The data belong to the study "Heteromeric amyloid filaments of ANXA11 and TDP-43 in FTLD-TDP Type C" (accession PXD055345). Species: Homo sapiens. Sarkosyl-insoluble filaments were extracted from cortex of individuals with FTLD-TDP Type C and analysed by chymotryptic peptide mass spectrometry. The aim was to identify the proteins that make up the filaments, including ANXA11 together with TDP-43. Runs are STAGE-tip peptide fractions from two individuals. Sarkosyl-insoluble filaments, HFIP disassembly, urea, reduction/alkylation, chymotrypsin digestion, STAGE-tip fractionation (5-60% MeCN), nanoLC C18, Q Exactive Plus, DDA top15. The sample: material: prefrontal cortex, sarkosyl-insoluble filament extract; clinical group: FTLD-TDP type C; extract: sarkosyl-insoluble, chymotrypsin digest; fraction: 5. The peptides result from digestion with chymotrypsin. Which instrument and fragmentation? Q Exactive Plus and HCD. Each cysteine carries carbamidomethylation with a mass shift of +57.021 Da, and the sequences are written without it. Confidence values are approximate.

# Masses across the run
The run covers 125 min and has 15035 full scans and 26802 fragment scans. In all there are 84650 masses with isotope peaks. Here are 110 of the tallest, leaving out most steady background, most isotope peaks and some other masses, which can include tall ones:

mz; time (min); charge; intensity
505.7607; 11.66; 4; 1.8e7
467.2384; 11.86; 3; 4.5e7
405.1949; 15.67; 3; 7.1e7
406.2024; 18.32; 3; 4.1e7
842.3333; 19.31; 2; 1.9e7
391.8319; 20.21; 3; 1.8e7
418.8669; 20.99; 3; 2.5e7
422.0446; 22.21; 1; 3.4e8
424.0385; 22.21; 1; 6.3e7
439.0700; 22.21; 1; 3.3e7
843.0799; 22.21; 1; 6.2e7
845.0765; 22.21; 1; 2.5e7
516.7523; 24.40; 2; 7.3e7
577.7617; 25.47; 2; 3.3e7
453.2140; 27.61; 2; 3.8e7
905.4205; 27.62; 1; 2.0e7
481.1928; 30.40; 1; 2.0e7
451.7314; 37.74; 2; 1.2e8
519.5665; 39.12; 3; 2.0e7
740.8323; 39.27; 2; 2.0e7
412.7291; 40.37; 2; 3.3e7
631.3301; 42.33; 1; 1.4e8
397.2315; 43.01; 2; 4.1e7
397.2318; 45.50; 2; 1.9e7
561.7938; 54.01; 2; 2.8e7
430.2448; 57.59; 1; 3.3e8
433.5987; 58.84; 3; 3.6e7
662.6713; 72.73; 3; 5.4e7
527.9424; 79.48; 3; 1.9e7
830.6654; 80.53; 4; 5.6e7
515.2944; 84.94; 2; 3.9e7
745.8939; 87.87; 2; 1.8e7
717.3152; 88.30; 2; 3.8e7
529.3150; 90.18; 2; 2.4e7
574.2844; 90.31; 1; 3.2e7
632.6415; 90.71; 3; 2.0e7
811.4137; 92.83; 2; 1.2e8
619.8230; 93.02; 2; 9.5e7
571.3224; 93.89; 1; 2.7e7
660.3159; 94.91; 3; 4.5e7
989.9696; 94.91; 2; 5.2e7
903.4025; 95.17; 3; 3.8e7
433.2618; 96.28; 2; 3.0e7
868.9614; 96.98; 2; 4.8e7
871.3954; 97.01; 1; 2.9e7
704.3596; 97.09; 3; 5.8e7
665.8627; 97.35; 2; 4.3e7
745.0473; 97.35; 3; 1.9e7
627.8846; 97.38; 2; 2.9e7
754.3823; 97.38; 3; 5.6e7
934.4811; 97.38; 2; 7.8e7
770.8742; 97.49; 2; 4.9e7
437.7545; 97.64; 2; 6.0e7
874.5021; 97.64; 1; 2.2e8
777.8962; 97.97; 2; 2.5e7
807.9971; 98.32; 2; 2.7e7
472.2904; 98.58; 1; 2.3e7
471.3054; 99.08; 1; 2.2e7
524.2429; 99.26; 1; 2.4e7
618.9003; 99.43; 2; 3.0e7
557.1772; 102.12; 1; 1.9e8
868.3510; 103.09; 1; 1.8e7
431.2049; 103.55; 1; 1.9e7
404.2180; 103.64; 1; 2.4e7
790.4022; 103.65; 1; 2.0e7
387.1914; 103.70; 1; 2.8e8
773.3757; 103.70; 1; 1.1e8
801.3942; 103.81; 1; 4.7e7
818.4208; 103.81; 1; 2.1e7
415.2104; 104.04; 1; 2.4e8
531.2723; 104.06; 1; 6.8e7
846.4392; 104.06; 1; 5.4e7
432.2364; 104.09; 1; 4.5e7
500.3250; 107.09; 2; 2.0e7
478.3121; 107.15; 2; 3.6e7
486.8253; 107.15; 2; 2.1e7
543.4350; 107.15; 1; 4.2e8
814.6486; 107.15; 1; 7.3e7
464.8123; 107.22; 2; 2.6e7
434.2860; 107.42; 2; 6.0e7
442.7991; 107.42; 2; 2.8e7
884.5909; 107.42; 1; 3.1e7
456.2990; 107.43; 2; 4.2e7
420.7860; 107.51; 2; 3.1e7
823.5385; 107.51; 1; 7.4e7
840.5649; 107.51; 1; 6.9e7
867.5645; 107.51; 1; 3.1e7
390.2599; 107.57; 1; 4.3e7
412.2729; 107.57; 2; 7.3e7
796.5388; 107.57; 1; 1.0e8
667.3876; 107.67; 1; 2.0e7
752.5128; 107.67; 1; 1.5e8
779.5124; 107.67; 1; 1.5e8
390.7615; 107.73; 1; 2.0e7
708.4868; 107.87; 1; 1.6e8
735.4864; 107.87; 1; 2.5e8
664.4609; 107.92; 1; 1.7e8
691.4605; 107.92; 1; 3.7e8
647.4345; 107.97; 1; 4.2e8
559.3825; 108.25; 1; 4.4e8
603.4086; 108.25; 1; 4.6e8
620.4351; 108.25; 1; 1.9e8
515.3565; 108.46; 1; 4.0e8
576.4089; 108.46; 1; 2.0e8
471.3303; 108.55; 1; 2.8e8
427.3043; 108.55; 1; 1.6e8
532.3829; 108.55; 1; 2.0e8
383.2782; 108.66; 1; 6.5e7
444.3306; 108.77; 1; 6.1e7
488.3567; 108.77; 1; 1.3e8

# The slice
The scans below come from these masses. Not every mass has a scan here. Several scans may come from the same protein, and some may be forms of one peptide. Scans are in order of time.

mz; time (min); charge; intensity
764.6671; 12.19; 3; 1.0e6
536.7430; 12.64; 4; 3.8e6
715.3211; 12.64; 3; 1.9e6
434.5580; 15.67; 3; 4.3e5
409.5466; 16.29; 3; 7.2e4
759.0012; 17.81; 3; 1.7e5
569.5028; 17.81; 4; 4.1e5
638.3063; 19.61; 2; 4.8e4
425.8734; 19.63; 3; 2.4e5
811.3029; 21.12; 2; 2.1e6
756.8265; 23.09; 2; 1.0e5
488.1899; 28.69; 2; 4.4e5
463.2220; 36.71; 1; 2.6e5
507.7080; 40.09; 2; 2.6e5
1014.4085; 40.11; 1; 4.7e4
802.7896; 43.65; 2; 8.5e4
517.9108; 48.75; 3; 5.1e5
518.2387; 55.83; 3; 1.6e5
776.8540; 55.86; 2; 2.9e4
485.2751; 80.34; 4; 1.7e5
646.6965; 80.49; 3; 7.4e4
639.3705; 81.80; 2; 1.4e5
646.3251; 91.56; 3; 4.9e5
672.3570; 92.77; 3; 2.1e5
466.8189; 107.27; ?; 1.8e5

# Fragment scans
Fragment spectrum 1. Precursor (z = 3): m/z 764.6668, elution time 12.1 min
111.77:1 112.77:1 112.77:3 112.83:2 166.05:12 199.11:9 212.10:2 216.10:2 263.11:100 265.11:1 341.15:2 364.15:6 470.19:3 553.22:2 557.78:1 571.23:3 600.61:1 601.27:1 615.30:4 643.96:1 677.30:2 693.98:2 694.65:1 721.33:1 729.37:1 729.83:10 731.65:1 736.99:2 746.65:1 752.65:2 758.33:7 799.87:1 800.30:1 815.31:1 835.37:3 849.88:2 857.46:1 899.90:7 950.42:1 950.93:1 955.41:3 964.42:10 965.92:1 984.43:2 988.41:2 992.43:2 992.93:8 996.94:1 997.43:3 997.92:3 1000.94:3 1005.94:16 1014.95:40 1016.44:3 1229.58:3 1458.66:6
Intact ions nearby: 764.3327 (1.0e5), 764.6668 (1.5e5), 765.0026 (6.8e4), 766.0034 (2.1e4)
Candidate peptides:
#1 SQDNRKKEQDGGDPNEETPM[Oxidation] selected as M+1 | 99%
Source protein: P2Y purinoceptor 12 (P2RY12, Q9H244)
Explained peaks: [(166.05, "y1"), (199.11, "y2-64"), (212.10, "internal PN"), (216.10, "b2"), (263.11, "y2"), (341.15, "internal PNE"), (364.15, "y3"), (470.19, "internal PNEE"), (557.78, "b9^2"), (571.23, "internal PNEET"), (601.27, "b5"), (615.30, "b10^2"), (729.37, "b6"), (729.83, "b13^2"), (758.33, "precursor-18^3"), (815.31, "y7-18"), (835.37, "b15^2"), (857.46, "b7"), (899.90, "b16^2"), (955.41, "b17-18^2"), (964.42, "b17^2"), (1005.94, "b18-18^2"), (1014.95, "b18^2"), (1229.58, "b10"), (1458.66, "b13")]

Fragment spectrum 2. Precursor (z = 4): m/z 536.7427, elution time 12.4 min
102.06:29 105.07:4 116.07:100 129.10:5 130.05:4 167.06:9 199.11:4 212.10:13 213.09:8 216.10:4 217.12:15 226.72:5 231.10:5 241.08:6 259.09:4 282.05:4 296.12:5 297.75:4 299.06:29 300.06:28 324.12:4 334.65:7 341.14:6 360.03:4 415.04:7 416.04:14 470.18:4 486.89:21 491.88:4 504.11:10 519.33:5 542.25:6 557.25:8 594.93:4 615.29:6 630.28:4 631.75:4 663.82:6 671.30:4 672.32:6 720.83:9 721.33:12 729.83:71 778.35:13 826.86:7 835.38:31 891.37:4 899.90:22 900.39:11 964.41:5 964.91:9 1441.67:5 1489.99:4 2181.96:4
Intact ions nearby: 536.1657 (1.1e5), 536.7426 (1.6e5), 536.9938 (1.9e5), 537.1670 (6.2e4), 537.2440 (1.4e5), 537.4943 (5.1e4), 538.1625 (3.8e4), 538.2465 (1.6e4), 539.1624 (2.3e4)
Candidate peptides:
#1 SQDNRKKEQDGGDPNEETP | 99%
Source protein: P2Y purinoceptor 12 (P2RY12, Q9H244)
Explained peaks: [(102.06, "E immonium"), (116.07, "y1"), (199.11, "y2-18"), (212.10, "internal PN"), (213.09, "internal DP"), (216.10, "b2"), (217.12, "y2"), (231.10, "internal ET"), (241.08, "internal EE-18"), (259.09, "internal EE"), (341.14, "internal PNE"), (470.18, "internal PNEE"), (486.89, "b13^3"), (557.25, "b15^3"), (615.29, "b10^2"), (663.82, "b12-17^2"), (672.32, "b12^2"), (720.83, "b13-18^2"), (721.33, "b13-17^2"), (729.83, "b13^2"), (778.35, "b14^2"), (826.86, "b15-17^2"), (835.38, "b15^2"), (899.90, "b16^2"), (964.41, "b17^2"), (964.91, "y17^2")]

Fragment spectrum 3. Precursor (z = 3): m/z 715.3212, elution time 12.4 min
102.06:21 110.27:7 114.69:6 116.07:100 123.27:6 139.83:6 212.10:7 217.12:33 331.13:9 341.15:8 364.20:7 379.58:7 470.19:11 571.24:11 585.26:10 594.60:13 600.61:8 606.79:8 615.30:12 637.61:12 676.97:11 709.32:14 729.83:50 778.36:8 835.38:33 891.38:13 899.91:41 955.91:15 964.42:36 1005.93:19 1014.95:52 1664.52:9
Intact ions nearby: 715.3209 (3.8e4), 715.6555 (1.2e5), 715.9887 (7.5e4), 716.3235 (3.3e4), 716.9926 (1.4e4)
Same neutral mass as scan 2, in a different charge state and at about the same time. Recurring here: scan 2's b10^2, b13^2, b14^2, b15^2, b16^2, b17^2, y1 and y2.
Candidate peptides:
#1 SQDNRKKEQDGGDPNEETP | 90%
Source protein: P2Y purinoceptor 12 (P2RY12, Q9H244)
Explained peaks: [(102.06, "E immonium"), (116.07, "y1"), (212.10, "internal PN"), (217.12, "y2"), (331.13, "b3"), (341.15, "internal PNE"), (470.19, "internal PNEE"), (571.24, "y5-18"), (606.79, "b10-17^2"), (615.30, "b10^2"), (709.32, "precursor-18^3"), (729.83, "b13^2"), (778.36, "b14^2"), (835.38, "b15^2"), (899.91, "b16^2"), (955.91, "b17-17^2"), (964.42, "b17^2"), (1014.95, "b18^2")]

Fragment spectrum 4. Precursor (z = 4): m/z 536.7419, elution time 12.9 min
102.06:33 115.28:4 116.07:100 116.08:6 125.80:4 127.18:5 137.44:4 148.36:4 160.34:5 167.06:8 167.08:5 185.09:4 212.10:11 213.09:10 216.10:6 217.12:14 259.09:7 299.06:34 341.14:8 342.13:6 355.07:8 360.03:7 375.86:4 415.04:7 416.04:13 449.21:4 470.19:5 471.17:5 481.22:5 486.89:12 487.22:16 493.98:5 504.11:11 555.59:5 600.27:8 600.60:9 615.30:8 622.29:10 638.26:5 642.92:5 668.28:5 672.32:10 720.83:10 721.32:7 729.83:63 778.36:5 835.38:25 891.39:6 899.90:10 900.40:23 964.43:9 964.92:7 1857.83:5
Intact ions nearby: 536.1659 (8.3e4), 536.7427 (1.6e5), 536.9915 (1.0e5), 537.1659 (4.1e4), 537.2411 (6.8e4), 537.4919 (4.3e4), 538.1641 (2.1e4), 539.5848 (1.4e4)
Same precursor as scan 2. Shared peaks include scan 2's b13^2, b13^3, b14^2, b15^2, b16^2, b17^2, y1 and y2.
Candidate peptides:
#1 SQDNRKKEQDGGDPNEETP | 99%
Source protein: P2Y purinoceptor 12 (P2RY12, Q9H244)
Explained peaks: [(102.06, "E immonium"), (116.07, "y1"), (185.09, "internal DP-28"), (212.10, "internal PN"), (213.09, "internal DP"), (216.10, "b2"), (217.12, "y2"), (259.09, "internal EE"), (341.14, "internal PNE"), (470.19, "internal PNEE"), (486.89, "b13^3"), (487.22, "b13^3 isotope"), (600.27, "b16^3"), (615.30, "b10^2"), (672.32, "b12^2"), (720.83, "b13-18^2"), (721.32, "b13-17^2"), (729.83, "b13^2"), (778.36, "b14^2"), (835.38, "b15^2"), (891.39, "b16-17^2"), (899.90, "b16^2"), (964.43, "b17^2")]

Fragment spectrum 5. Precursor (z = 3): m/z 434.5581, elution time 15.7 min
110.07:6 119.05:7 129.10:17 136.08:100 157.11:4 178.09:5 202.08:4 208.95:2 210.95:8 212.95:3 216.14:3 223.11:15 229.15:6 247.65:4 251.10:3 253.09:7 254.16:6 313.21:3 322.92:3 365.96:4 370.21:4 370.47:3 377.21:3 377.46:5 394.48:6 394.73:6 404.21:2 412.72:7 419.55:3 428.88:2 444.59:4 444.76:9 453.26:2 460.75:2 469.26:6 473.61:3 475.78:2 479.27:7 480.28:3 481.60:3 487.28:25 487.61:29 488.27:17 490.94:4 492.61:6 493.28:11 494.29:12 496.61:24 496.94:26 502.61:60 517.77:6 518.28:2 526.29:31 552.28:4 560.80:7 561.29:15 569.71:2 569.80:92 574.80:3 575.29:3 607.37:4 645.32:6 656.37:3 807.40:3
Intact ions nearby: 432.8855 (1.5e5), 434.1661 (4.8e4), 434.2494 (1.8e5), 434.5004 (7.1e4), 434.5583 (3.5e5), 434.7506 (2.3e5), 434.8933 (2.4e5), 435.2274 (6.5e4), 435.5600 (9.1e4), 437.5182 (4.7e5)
Candidate peptides:
#1 YSNISKDRRY | 99%
Source protein: Phosphoglycerate mutase 1 (PGAM1, P18669) (or a close relative)
Explained peaks: [(136.08, "Y immonium"), (202.08, "internal SN"), (216.14, "internal SK"), (223.11, "a2"), (247.65, "y3^2"), (251.10, "b2"), (313.21, "internal RR"), (404.21, "y6-17^2"), (412.72, "y6^2"), (428.88, "precursor-17^3"), (460.75, "y7-17^2"), (469.26, "y7^2"), (494.29, "y3"), (517.77, "y8-17^2"), (526.29, "y8^2"), (552.28, "b9-17^2"), (560.80, "b9^2"), (561.29, "y9-17^2"), (569.80, "y9^2")]

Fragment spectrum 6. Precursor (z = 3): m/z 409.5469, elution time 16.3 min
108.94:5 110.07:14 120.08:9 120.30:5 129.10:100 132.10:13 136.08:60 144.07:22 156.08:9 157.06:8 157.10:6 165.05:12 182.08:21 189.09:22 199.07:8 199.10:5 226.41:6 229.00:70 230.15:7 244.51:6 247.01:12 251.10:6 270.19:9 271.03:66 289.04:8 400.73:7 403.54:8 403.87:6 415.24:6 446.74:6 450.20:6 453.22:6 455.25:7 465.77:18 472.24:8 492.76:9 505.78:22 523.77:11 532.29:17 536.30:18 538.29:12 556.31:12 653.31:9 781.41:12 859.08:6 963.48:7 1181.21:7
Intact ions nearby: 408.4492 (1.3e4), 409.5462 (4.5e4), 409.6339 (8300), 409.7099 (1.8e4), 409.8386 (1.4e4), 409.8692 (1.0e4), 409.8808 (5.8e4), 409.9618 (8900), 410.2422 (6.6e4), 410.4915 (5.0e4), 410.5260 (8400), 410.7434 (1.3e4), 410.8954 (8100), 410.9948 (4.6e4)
Candidate peptides:
#1 DTTKKDLKDY | 99%
Source protein: Heterogeneous nuclear ribonucleoprotein D0 (HNRNPD, Q14103)
Explained peaks: [(136.08, "Y immonium"), (182.08, "y1"), (189.09, "a2"), (199.07, "b2-18"), (403.54, "precursor-18^3"), (403.87, "precursor-17^3"), (446.74, "y7-17^2"), (455.25, "y7^2"), (465.77, "b8^2"), (472.24, "internal DLKD"), (505.78, "y8^2"), (538.29, "y4"), (556.31, "y9^2"), (653.31, "y5"), (781.41, "y6")]

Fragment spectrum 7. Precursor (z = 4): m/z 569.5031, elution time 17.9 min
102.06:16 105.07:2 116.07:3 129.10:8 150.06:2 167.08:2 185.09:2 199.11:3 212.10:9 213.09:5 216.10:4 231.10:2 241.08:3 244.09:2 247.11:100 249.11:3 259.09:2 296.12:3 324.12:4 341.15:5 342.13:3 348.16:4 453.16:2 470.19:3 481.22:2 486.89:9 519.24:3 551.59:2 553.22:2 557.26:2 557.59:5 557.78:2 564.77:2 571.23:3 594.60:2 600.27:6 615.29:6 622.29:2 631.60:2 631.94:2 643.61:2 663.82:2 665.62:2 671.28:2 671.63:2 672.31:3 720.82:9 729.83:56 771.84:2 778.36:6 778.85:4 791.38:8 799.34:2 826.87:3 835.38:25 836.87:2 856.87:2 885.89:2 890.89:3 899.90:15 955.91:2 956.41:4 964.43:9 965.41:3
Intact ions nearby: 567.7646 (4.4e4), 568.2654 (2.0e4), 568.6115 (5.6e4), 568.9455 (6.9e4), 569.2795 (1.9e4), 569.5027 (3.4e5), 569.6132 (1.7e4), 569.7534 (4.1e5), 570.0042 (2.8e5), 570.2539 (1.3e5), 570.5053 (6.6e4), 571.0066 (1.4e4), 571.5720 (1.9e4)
Relative to scan 3, this peptide measures about 131.04 Da heavier. The peaks in common include scan 3's b10^2, b13^2, b14^2, b15^2, b16^2 and b17^2. Moved by the same mass: scan 3's y1 to 247.11 (y2 here), y2 to 348.16 (y3 here).
Candidate peptides:
#1 SQDNRKKEQDGGDPNEETPM | 99%
Source protein: P2Y purinoceptor 12 (P2RY12, Q9H244)
Explained peaks: [(102.06, "E immonium"), (150.06, "y1"), (185.09, "internal DP-28"), (199.11, "internal TP"), (212.10, "internal PN"), (213.09, "internal DP"), (216.10, "b2"), (231.10, "internal ET"), (241.08, "internal EE-18"), (244.09, "internal QD"), (247.11, "y2"), (259.09, "internal EE"), (341.15, "internal PNE"), (348.16, "y3"), (470.19, "internal PNEE"), (486.89, "b13^3"), (519.24, "b14^3"), (557.26, "b15^3"), (557.59, "b15^3 isotope"), (557.78, "b9^2"), (571.23, "internal PNEET"), (600.27, "b16^3"), (615.29, "b10^2"), (672.31, "b12^2"), (720.82, "b13-18^2"), (729.83, "b13^2"), (778.36, "b14^2"), (826.87, "b15-17^2"), (835.38, "b15^2"), (890.89, "b16-18^2"), (899.90, "b16^2"), (955.91, "b17-17^2"), (956.41, "b17-17^2 isotope"), (964.43, "b17^2")]

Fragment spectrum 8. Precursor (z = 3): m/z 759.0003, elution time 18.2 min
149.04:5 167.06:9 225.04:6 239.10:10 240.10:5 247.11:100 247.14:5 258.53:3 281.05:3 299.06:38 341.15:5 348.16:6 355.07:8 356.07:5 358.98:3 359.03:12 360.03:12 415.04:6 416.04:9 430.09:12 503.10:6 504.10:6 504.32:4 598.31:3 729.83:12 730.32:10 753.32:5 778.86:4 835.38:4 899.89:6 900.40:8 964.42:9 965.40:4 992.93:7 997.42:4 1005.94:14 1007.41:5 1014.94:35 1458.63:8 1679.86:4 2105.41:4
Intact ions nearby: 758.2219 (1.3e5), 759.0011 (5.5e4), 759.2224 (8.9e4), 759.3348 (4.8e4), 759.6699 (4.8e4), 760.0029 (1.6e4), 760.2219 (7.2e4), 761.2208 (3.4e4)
The same neutral mass as scan 7, in a different charge state and at about the same time. The peaks in common include that scan's b13^2, b15^2, b16^2, b17^2, y2 and y3.
Candidate peptides:
#1 SQDNRKKEQDGGDPNEETPM | 90%
Source protein: P2Y purinoceptor 12 (P2RY12, Q9H244)
Explained peaks: [(247.11, "y2"), (341.15, "internal PNE"), (348.16, "y3"), (729.83, "b13^2"), (753.32, "precursor-17^3"), (835.38, "b15^2"), (899.89, "b16^2"), (900.40, "b16^2 isotope"), (964.42, "b17^2"), (1005.94, "b18-18^2"), (1014.94, "b18^2"), (1458.63, "b13")]

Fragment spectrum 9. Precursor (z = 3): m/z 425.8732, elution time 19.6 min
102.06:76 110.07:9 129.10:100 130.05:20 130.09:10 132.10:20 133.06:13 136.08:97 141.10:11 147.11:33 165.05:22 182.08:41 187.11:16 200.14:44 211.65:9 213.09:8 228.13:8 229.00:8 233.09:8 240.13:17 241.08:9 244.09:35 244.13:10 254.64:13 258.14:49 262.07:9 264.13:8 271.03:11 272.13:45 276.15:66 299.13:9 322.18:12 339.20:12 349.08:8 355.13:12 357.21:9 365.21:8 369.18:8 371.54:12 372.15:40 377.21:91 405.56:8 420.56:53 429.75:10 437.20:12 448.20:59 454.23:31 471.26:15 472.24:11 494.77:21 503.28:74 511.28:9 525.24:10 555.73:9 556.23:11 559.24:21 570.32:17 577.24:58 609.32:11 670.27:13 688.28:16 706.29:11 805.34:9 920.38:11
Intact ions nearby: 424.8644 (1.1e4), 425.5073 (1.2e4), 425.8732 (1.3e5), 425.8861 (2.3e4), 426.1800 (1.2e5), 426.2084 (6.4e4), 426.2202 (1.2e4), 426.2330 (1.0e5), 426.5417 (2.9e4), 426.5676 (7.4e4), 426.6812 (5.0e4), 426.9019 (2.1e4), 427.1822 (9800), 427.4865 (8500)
Candidate peptides:
#1 NLKDVEEGDEK | 99%
Source protein: Ribosome maturation protein SBDS (SBDS, Q9Y3A5)
Explained peaks: [(102.06, "E immonium"), (129.10, "y1-18"), (130.09, "y1-17"), (147.11, "y1"), (200.14, "a2"), (228.13, "b2"), (258.14, "y2-18"), (276.15, "y2"), (339.20, "b3-17"), (357.21, "internal LKD"), (448.20, "y4"), (454.23, "b4-17"), (471.26, "b4"), (472.24, "internal KDVE"), (559.24, "y5-18"), (570.32, "b5"), (577.24, "y5"), (688.28, "y6-18"), (706.29, "y6"), (920.38, "y8")]

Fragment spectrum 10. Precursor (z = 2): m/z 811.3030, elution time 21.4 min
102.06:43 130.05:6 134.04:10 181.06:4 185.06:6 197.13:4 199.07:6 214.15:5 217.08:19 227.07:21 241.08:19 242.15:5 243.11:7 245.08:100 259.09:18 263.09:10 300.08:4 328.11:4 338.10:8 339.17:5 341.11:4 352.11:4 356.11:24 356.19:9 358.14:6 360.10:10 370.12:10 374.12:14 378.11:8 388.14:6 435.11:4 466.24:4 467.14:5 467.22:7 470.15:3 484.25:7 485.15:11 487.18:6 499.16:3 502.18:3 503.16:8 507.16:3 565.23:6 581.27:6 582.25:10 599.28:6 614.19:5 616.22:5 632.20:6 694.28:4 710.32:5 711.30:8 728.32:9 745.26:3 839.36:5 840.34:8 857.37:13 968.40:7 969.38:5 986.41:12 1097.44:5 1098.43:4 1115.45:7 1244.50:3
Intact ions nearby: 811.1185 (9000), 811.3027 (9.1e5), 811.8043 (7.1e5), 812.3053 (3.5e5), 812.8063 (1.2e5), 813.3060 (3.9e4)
Candidate peptides:
#1 QINQDEEEEEDED | 99%
Source protein: Large ribosomal subunit protein eL22 (RPL22, P35268)
Explained peaks: [(102.06, "E immonium"), (134.04, "y1"), (214.15, "a2"), (241.08, "internal EE-18"), (242.15, "b2"), (243.11, "internal NQ"), (245.08, "y2-18"), (259.09, "internal EE"), (263.09, "y2"), (339.17, "b3-17"), (356.11, "internal DEE-18"), (356.19, "b3"), (358.14, "internal NQD"), (360.10, "y3-18"), (370.12, "internal EEE-18"), (374.12, "internal DEE"), (378.11, "y3"), (388.14, "internal EEE"), (466.24, "b4-18"), (467.22, "b4-17"), (484.25, "b4"), (487.18, "internal NQDE"), (502.18, "internal QDEE"), (503.16, "internal DEEE"), (507.16, "y4"), (581.27, "b5-18"), (582.25, "b5-17"), (599.28, "b5"), (728.32, "b6"), (839.36, "b7-18"), (840.34, "b7-17"), (857.37, "b7"), (968.40, "b8-18"), (969.38, "b8-17"), (986.41, "b8"), (1097.44, "b9-18"), (1098.43, "b9-17"), (1115.45, "b9")]

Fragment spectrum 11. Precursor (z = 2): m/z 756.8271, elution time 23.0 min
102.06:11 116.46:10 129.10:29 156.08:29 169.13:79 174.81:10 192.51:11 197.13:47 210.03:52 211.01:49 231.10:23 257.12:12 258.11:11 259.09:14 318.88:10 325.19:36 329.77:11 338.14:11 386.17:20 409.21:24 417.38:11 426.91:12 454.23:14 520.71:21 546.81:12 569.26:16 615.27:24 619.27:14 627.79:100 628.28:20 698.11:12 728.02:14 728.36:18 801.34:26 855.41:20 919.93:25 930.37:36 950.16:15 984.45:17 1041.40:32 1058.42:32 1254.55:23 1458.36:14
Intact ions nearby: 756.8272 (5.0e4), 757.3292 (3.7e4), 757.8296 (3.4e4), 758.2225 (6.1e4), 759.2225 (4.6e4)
Candidate peptides:
#1 EEPVQEDATQETH | 99%
Source protein: Ankyrin repeat and sterile alpha motif domain-containing protein 1B (ANKS1B, Q7Z6G8)
Explained peaks: [(102.06, "a1"), (156.08, "y1"), (169.13, "internal PV-28"), (197.13, "internal PV"), (231.10, "a2"), (257.12, "y2"), (258.11, "internal QE"), (259.09, "b2"), (325.19, "internal PVQ"), (338.14, "b3-18"), (386.17, "y3"), (454.23, "internal EPVQ"), (520.71, "y9-18^2"), (569.26, "internal PVQED"), (615.27, "y5"), (619.27, "y11-17^2"), (627.79, "y11^2"), (801.34, "y7"), (930.37, "y8"), (1041.40, "y9-17"), (1058.42, "y9"), (1254.55, "y11")]

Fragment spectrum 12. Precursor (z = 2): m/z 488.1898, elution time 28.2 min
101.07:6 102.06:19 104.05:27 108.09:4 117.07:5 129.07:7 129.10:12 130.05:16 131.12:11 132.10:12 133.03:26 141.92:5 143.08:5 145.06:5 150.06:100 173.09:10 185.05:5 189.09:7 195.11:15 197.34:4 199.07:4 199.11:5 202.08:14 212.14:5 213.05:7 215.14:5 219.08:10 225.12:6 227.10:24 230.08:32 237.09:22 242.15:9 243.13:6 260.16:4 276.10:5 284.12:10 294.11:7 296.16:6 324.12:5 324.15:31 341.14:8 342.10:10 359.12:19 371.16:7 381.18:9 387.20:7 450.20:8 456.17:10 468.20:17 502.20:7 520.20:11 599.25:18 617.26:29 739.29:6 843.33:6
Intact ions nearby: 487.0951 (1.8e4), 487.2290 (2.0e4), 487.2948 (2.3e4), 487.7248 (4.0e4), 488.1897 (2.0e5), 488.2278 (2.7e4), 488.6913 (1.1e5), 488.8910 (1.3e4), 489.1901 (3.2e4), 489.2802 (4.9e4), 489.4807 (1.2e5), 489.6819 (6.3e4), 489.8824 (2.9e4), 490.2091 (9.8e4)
Candidate peptides:
#1 NDEPPEGSM | 99%
Source protein: Transmembrane protein 263 (TMEM263, Q8WUH6)
Explained peaks: [(102.06, "E immonium"), (104.05, "M immonium"), (117.07, "internal GS-28"), (145.06, "internal GS"), (150.06, "y1"), (195.11, "internal PP"), (199.11, "internal EP-28"), (202.08, "a2"), (213.05, "b2-17"), (219.08, "y2-18"), (227.10, "internal EP"), (230.08, "b2"), (237.09, "y2"), (276.10, "y3-18"), (284.12, "internal PEG"), (294.11, "y3"), (324.15, "internal EPP"), (342.10, "b3-17"), (359.12, "b3"), (371.16, "internal PEGS"), (381.18, "internal PPEG"), (456.17, "b4"), (502.20, "y5-18"), (520.20, "y5"), (599.25, "y6-18"), (617.26, "y6"), (739.29, "b7"), (843.33, "y8-18")]

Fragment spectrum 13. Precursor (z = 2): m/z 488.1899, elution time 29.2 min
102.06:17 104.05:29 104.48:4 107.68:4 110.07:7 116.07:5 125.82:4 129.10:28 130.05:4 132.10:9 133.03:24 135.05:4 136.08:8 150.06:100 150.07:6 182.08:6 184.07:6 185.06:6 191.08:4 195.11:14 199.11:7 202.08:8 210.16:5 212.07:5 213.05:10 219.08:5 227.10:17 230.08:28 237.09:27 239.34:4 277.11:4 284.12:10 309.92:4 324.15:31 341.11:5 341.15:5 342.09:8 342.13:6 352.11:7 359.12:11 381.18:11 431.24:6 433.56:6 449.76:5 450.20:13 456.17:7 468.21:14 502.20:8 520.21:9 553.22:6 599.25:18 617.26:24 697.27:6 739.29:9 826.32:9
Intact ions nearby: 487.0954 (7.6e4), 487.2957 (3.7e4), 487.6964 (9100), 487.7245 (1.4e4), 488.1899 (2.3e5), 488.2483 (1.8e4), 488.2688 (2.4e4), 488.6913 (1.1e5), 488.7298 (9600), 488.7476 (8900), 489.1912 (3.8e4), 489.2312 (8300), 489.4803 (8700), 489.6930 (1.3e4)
The same precursor as scan 12. The peaks in common include scan 12's b2, b3, b4, b7, y1, y2, y5 and y6.
Candidate peptides:
#1 NDEPPEGSM | 99%
Source protein: Transmembrane protein 263 (TMEM263, Q8WUH6)
Explained peaks: [(102.06, "E immonium"), (104.05, "M immonium"), (150.06, "y1"), (195.11, "internal PP"), (199.11, "internal EP-28"), (202.08, "a2"), (212.07, "b2-18"), (213.05, "b2-17"), (219.08, "y2-18"), (227.10, "internal EP"), (230.08, "b2"), (237.09, "y2"), (284.12, "internal PEG"), (324.15, "internal EPP"), (341.11, "b3-18"), (342.09, "b3-17"), (342.13, "internal DEP"), (359.12, "b3"), (381.18, "internal PPEG"), (456.17, "b4"), (468.21, "internal PPEGS"), (502.20, "y5-18"), (520.21, "y5"), (553.22, "b5"), (599.25, "y6-18"), (617.26, "y6"), (739.29, "b7"), (826.32, "b8")]

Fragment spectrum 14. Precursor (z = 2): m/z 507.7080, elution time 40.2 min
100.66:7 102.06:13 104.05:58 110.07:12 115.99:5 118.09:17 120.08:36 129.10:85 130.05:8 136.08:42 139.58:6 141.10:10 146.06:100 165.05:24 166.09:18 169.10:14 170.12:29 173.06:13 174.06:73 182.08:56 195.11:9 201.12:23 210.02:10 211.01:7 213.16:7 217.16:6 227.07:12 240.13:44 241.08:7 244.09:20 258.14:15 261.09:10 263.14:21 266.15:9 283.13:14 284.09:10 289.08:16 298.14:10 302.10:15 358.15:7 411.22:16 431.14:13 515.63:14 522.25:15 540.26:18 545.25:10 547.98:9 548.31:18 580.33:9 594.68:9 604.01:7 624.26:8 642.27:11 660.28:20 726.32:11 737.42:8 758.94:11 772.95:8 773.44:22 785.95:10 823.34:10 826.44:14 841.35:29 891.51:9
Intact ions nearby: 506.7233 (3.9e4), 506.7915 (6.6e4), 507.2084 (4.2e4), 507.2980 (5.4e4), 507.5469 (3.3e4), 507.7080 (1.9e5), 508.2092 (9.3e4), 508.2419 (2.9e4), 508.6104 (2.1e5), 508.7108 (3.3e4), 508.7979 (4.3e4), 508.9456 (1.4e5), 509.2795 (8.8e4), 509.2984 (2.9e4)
Candidate peptides:
#1 [Acetyl]-MDGEEKTY | 99%
Source protein: Elongin-C (ELOC, Q15369)
Explained peaks: [(102.06, "E immonium"), (104.05, "M immonium"), (136.08, "Y immonium"), (146.06, "a1"), (174.06, "b1"), (182.08, "y1"), (261.09, "a2"), (283.13, "y2"), (284.09, "internal DGE-18"), (289.08, "b2"), (302.10, "internal DGE"), (411.22, "y3"), (431.14, "internal DGEE"), (522.25, "y4-18"), (540.26, "y4"), (726.32, "y6"), (823.34, "y7-18"), (841.35, "y7")]

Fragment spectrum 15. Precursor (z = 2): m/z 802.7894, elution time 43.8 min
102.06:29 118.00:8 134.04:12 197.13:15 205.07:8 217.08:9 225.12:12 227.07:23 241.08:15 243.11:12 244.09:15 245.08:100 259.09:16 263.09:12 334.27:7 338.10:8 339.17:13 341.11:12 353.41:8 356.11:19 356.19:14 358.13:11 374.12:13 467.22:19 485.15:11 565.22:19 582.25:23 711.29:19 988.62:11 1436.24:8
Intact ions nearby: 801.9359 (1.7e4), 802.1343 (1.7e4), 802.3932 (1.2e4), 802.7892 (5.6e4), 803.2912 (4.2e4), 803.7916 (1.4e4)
Against scan 10, this peptide measures about 17.03 Da lighter. Recurring here: scan 10's y1 and y2. Moved by the same mass: that scan's b2 to 225.12, b3 to 339.17, b4 to 467.22, b5 to 582.25, b6 to 711.29.
Candidate peptides:
#1 [Gln->pyro-Glu]-QINQDEEEEEDED | 99%
Source protein: Large ribosomal subunit protein eL22 (RPL22, P35268)
Explained peaks: [(102.06, "E immonium"), (134.04, "y1"), (197.13, "a2"), (225.12, "b2"), (241.08, "internal EE-18"), (243.11, "internal NQ"), (244.09, "internal QD"), (245.08, "y2-18"), (259.09, "internal EE"), (263.09, "y2"), (339.17, "b3"), (356.11, "internal DEE-18"), (356.19, "internal INQ"), (358.13, "internal NQD"), (374.12, "internal DEE"), (467.22, "b4"), (565.22, "b5-17"), (582.25, "b5"), (711.29, "b6")]

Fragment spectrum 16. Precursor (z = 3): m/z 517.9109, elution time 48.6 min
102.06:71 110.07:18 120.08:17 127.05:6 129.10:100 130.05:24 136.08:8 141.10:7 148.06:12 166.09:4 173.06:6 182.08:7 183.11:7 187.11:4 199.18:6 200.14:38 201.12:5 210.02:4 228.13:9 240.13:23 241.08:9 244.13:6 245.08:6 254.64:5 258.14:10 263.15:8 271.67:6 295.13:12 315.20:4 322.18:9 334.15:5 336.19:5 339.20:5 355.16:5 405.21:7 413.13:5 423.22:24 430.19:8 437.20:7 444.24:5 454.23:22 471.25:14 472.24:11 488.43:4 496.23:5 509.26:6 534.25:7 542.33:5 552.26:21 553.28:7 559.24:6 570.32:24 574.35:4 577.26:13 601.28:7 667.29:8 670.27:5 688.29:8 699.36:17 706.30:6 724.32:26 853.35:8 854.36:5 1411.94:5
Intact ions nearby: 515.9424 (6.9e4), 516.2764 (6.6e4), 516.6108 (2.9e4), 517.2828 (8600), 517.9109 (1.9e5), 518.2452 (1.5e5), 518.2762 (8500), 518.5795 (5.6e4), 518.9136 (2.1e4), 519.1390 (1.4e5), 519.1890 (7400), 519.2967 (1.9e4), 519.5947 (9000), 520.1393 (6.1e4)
Compared with scan 9, the neutral mass is about 276.11 Da heavier. The peaks in common include scan 9's b2, b4 and b5. Shifted by that mass: that scan's y1 to 423.22 (y3 here), y2 to 552.26 (y4 here), y4 to 724.32 (y6 here), y5 to 853.35 (y7 here).
Candidate peptides:
#1 NLKDVEEGDEKFE | 99%
Source protein: Ribosome maturation protein SBDS (SBDS, Q9Y3A5)
Explained peaks: [(102.06, "E immonium"), (120.08, "F immonium"), (130.05, "y1-18"), (148.06, "y1"), (200.14, "a2"), (228.13, "b2"), (295.13, "y2"), (334.15, "y5^2"), (339.20, "b3-17"), (405.21, "y3-18"), (423.22, "y3"), (430.19, "internal GDEK"), (454.23, "b4-17"), (471.25, "b4"), (472.24, "internal KDVE"), (534.25, "y4-18"), (542.33, "a5"), (552.26, "y4"), (570.32, "b5"), (667.29, "y5"), (699.36, "b6"), (706.30, "y6-18"), (724.32, "y6"), (853.35, "y7")]

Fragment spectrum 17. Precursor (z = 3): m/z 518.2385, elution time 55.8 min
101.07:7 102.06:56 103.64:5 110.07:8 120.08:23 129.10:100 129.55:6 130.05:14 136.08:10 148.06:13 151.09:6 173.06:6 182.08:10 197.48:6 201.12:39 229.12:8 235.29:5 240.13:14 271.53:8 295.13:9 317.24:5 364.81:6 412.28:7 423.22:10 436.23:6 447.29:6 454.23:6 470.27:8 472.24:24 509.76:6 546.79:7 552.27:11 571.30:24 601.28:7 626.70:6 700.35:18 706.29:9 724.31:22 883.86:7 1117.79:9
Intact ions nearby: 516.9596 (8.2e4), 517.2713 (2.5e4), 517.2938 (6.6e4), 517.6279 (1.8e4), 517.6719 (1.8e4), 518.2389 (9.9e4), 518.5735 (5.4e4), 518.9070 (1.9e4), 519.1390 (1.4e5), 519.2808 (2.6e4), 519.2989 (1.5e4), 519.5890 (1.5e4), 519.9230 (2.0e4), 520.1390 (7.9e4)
Against scan 16, this peptide measures about 0.98 Da heavier. Recurring here: scan 16's y1, y2, y3, y4 and y6. Moved by the same mass: that scan's b2 to 229.12, b4 to 472.24, b5 to 571.30, b6 to 700.35.
Candidate peptides:
#1 N[Deamidated]LKDVEEGDEKFE | 98%
Source protein: Ribosome maturation protein SBDS (SBDS, Q9Y3A5)
Explained peaks: [(102.06, "E immonium"), (120.08, "F immonium"), (130.05, "y1-18"), (148.06, "y1"), (173.06, "internal GD"), (201.12, "a2"), (229.12, "b2"), (295.13, "y2"), (423.22, "y3"), (454.23, "b4-18"), (472.24, "b4"), (552.27, "y4"), (571.30, "b5"), (700.35, "b6"), (706.29, "y6-18"), (724.31, "y6")]

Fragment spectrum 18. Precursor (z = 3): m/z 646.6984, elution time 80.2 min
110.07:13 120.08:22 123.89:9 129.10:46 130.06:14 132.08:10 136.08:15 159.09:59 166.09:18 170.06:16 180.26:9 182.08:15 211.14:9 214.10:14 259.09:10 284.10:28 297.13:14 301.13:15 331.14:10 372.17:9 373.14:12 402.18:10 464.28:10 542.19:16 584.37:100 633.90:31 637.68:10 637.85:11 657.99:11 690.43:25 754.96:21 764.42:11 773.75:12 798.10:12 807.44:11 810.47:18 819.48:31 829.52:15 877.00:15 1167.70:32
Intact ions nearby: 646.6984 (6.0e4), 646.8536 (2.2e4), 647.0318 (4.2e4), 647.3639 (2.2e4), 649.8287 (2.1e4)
Candidate peptides:
#1 WNEEIVPQIKEGKRVL | 90%
Source protein: Phosphoglycerate mutase 1 (PGAM1, P18669) (or a close relative)
Explained peaks: [(159.09, "W immonium"), (259.09, "internal EE"), (284.10, "b2-17"), (301.13, "b2"), (372.17, "internal EEI"), (402.18, "a3"), (542.19, "b4-17"), (584.37, "y10^2"), (633.90, "y11^2"), (690.43, "y12^2"), (754.96, "y13^2"), (810.47, "y14-18^2"), (819.48, "y14^2"), (829.52, "y7"), (1167.70, "y10")]

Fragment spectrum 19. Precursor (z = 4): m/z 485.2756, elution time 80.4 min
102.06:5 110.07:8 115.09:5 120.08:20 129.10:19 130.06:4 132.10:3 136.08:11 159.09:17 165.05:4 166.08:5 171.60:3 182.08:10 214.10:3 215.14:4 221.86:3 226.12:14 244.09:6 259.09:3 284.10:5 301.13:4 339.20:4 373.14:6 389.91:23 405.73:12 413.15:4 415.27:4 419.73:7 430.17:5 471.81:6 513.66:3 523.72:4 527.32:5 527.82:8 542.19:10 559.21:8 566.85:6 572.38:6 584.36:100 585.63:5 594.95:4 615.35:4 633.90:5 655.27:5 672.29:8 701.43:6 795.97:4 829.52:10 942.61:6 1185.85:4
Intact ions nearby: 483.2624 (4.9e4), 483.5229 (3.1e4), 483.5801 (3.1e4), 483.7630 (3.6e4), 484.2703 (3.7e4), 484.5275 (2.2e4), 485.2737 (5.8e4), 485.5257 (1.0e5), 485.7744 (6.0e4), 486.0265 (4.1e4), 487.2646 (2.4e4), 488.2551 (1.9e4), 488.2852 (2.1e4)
Same neutral mass as scan 18, in a different charge state and at about the same time. Shared peaks include scan 18's b2, y7, y10^2 and y11^2.
Candidate peptides:
#1 WNEEIVPQIKEGKRVL | 99%
Source protein: Phosphoglycerate mutase 1 (PGAM1, P18669) (or a close relative)
Explained peaks: [(102.06, "E immonium"), (132.10, "y1"), (159.09, "W immonium"), (226.12, "internal PQ"), (244.09, "internal NE"), (259.09, "internal EE"), (284.10, "b2-17"), (301.13, "b2"), (339.20, "internal PQI"), (373.14, "internal NEE"), (389.91, "y10^3"), (413.15, "b3-17"), (415.27, "y7^2"), (430.17, "b3"), (471.81, "y8^2"), (527.32, "y9-17^2"), (542.19, "b4-17"), (559.21, "b4"), (572.38, "y5"), (584.36, "y10^2"), (633.90, "y11^2"), (655.27, "b5-17"), (672.29, "b5"), (701.43, "y6"), (829.52, "y7"), (942.61, "y8")]

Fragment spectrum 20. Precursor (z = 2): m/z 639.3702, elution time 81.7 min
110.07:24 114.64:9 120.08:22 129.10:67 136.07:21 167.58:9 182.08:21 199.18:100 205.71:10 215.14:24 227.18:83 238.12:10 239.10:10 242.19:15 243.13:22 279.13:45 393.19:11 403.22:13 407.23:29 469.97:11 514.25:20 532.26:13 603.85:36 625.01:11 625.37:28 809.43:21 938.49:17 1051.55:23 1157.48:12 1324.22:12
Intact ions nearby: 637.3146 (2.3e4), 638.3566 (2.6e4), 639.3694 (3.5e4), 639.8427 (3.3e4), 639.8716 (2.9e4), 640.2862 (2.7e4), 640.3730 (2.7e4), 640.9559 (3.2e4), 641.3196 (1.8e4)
Candidate peptides:
#1 LIIETSTIKPY | 99%
Source protein: Phospholipid phosphatase 3 (PLPP3, O14495)
Explained peaks: [(136.07, "Y immonium"), (182.08, "y1"), (199.18, "a2"), (215.14, "internal TI"), (227.18, "b2"), (242.19, "internal IK"), (243.13, "internal IE"), (279.13, "y2"), (403.22, "internal TSTI"), (407.23, "y3"), (809.43, "y7"), (938.49, "y8"), (1051.55, "y9")]

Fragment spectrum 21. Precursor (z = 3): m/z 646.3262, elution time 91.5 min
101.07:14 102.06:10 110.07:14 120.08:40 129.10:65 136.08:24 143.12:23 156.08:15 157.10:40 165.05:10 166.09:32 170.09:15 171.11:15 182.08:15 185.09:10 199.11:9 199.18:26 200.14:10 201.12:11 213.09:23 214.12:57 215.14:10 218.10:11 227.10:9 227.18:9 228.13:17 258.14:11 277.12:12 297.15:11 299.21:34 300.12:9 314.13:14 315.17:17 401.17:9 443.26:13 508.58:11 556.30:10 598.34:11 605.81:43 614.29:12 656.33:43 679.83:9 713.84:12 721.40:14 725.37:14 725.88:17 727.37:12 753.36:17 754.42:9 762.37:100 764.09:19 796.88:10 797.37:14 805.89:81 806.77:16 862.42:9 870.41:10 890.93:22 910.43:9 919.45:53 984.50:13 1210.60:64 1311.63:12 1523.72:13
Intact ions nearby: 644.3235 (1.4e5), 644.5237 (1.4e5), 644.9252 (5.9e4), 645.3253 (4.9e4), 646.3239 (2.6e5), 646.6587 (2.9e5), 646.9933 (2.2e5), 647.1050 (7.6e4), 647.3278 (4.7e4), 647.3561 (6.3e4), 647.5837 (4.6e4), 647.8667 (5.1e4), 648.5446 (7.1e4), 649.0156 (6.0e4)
Candidate peptides:
#1 VGGLSPDTPEEKIREYF | 99%
Source protein: Heterogeneous nuclear ribonucleoprotein D0 (HNRNPD, Q14103)
Explained peaks: [(102.06, "E immonium"), (120.08, "F immonium"), (129.10, "a2"), (136.08, "Y immonium"), (143.12, "internal GL-28"), (157.10, "b2"), (166.09, "y1"), (171.11, "internal GL"), (185.09, "internal SP"), (199.11, "internal TP"), (201.12, "internal LS"), (213.09, "internal PD"), (214.12, "b3"), (227.10, "internal PE"), (228.13, "internal GGL"), (258.14, "internal EK"), (300.12, "internal SPD"), (314.13, "internal PDT"), (315.17, "internal GGLS"), (401.17, "internal SPDT"), (605.81, "b12^2"), (614.29, "y4"), (656.33, "y10^2"), (713.84, "y11^2"), (727.37, "b8"), (753.36, "y12-18^2"), (762.37, "y12^2"), (796.88, "y13-18^2"), (797.37, "y13-17^2"), (805.89, "y13^2"), (862.42, "y14^2"), (890.93, "y15^2"), (919.45, "y16^2"), (984.50, "y7"), (1210.60, "b12"), (1523.72, "y12")]

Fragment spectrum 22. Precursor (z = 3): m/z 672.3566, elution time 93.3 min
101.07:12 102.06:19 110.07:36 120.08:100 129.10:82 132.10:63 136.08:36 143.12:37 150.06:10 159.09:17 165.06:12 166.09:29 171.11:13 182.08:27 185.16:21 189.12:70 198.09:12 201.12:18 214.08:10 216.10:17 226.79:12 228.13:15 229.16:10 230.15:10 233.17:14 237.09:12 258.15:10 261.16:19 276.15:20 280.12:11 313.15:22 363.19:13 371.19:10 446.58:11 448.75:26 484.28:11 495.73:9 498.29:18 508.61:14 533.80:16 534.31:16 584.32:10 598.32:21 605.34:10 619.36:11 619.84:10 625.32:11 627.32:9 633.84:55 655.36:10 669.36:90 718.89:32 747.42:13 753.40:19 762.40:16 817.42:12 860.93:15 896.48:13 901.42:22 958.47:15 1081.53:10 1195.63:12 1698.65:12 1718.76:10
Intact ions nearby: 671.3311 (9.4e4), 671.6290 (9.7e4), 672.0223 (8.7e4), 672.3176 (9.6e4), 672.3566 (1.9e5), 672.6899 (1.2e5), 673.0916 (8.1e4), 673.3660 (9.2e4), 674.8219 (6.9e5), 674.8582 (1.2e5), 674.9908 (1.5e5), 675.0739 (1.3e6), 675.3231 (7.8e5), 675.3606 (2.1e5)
Candidate peptides:
#1 RKSQGPLEVAEAAVSQSSGL selected as M+1 | 98%
Source protein: Core histone macro-H2A.2 (MACROH2A2, Q9P0M6)
Explained peaks: [(101.07, "Q immonium"), (102.06, "E immonium"), (132.10, "y1"), (171.11, "y2-18"), (189.12, "y2"), (258.15, "y3-18"), (276.15, "y3"), (363.19, "y4"), (371.19, "internal VAEA"), (448.75, "b8^2"), (498.29, "b9^2"), (533.80, "b10^2"), (598.32, "b11^2"), (625.32, "b12-17^2"), (633.84, "b12^2"), (669.36, "b13^2"), (718.89, "b14^2"), (753.40, "b15-18^2"), (762.40, "b15^2"), (817.42, "b16-18^2"), (896.48, "b8"), (1195.63, "b11")]

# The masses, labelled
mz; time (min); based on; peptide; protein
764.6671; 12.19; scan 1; SQDNRKKEQDGGDPNEETPM[Oxidation] selected as M+1; P2RY12
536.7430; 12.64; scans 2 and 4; SQDNRKKEQDGGDPNEETP; P2RY12
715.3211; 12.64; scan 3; SQDNRKKEQDGGDPNEETP; P2RY12
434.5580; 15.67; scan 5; YSNISKDRRY; PGAM1 (or a close relative)
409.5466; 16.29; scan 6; DTTKKDLKDY; HNRNPD
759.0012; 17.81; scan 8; SQDNRKKEQDGGDPNEETPM; P2RY12
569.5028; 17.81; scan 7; SQDNRKKEQDGGDPNEETPM; P2RY12
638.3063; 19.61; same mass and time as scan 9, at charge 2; NLKDVEEGDEK; SBDS
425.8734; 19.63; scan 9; NLKDVEEGDEK; SBDS
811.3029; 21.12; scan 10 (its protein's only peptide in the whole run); QINQDEEEEEDED; RPL22 (rests on one peptide)
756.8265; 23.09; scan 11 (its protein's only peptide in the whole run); EEPVQEDATQETH; ANKS1B (rests on one peptide)
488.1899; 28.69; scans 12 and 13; NDEPPEGSM; TMEM263
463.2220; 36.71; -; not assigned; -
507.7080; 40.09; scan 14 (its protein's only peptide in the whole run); [Acetyl]-MDGEEKTY; ELOC (rests on one peptide)
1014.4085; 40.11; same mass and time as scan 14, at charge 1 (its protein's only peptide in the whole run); [Acetyl]-MDGEEKTY; ELOC (rests on one peptide)
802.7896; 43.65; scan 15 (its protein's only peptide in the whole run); [Gln->pyro-Glu]-QINQDEEEEEDED; RPL22 (rests on one peptide)
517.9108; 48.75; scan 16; NLKDVEEGDEKFE; SBDS
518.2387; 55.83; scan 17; N[Deamidated]LKDVEEGDEKFE; SBDS
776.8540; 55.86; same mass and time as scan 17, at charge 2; N[Deamidated]LKDVEEGDEKFE; SBDS
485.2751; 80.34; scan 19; WNEEIVPQIKEGKRVL; PGAM1 (or a close relative)
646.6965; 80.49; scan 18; WNEEIVPQIKEGKRVL; PGAM1 (or a close relative)
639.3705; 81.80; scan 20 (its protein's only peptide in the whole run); LIIETSTIKPY; PLPP3 (rests on one peptide)
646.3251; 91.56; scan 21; VGGLSPDTPEEKIREYF; HNRNPD
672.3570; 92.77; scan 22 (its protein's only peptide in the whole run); RKSQGPLEVAEAAVSQSSGL selected as M+1; MACROH2A2 (rests on one peptide)
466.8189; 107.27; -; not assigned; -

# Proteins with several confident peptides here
- Scans 1, 2, 3, 4, 7 and 8: 2 peptides of P2Y purinoceptor 12 (P2RY12, Q9H244). These scans cover residues 323-342 of its 342 residues.
- Scans 5, 18 and 19: 2 peptides of Phosphoglycerate mutase 1 (PGAM1, P18669). These scans cover residues 133-142 and 167-182 of its 254 residues. Each could also come from a close relative.
- Scans 6 and 21: 2 peptides of Heterogeneous nuclear ribonucleoprotein D0 (HNRNPD, Q14103). These scans cover residues 107-116 and 186-202 of its 355 residues.
- Scans 9, 16 and 17: 2 peptides of Ribosome maturation protein SBDS (SBDS, Q9Y3A5). These scans cover residues 238-250 of its 250 residues.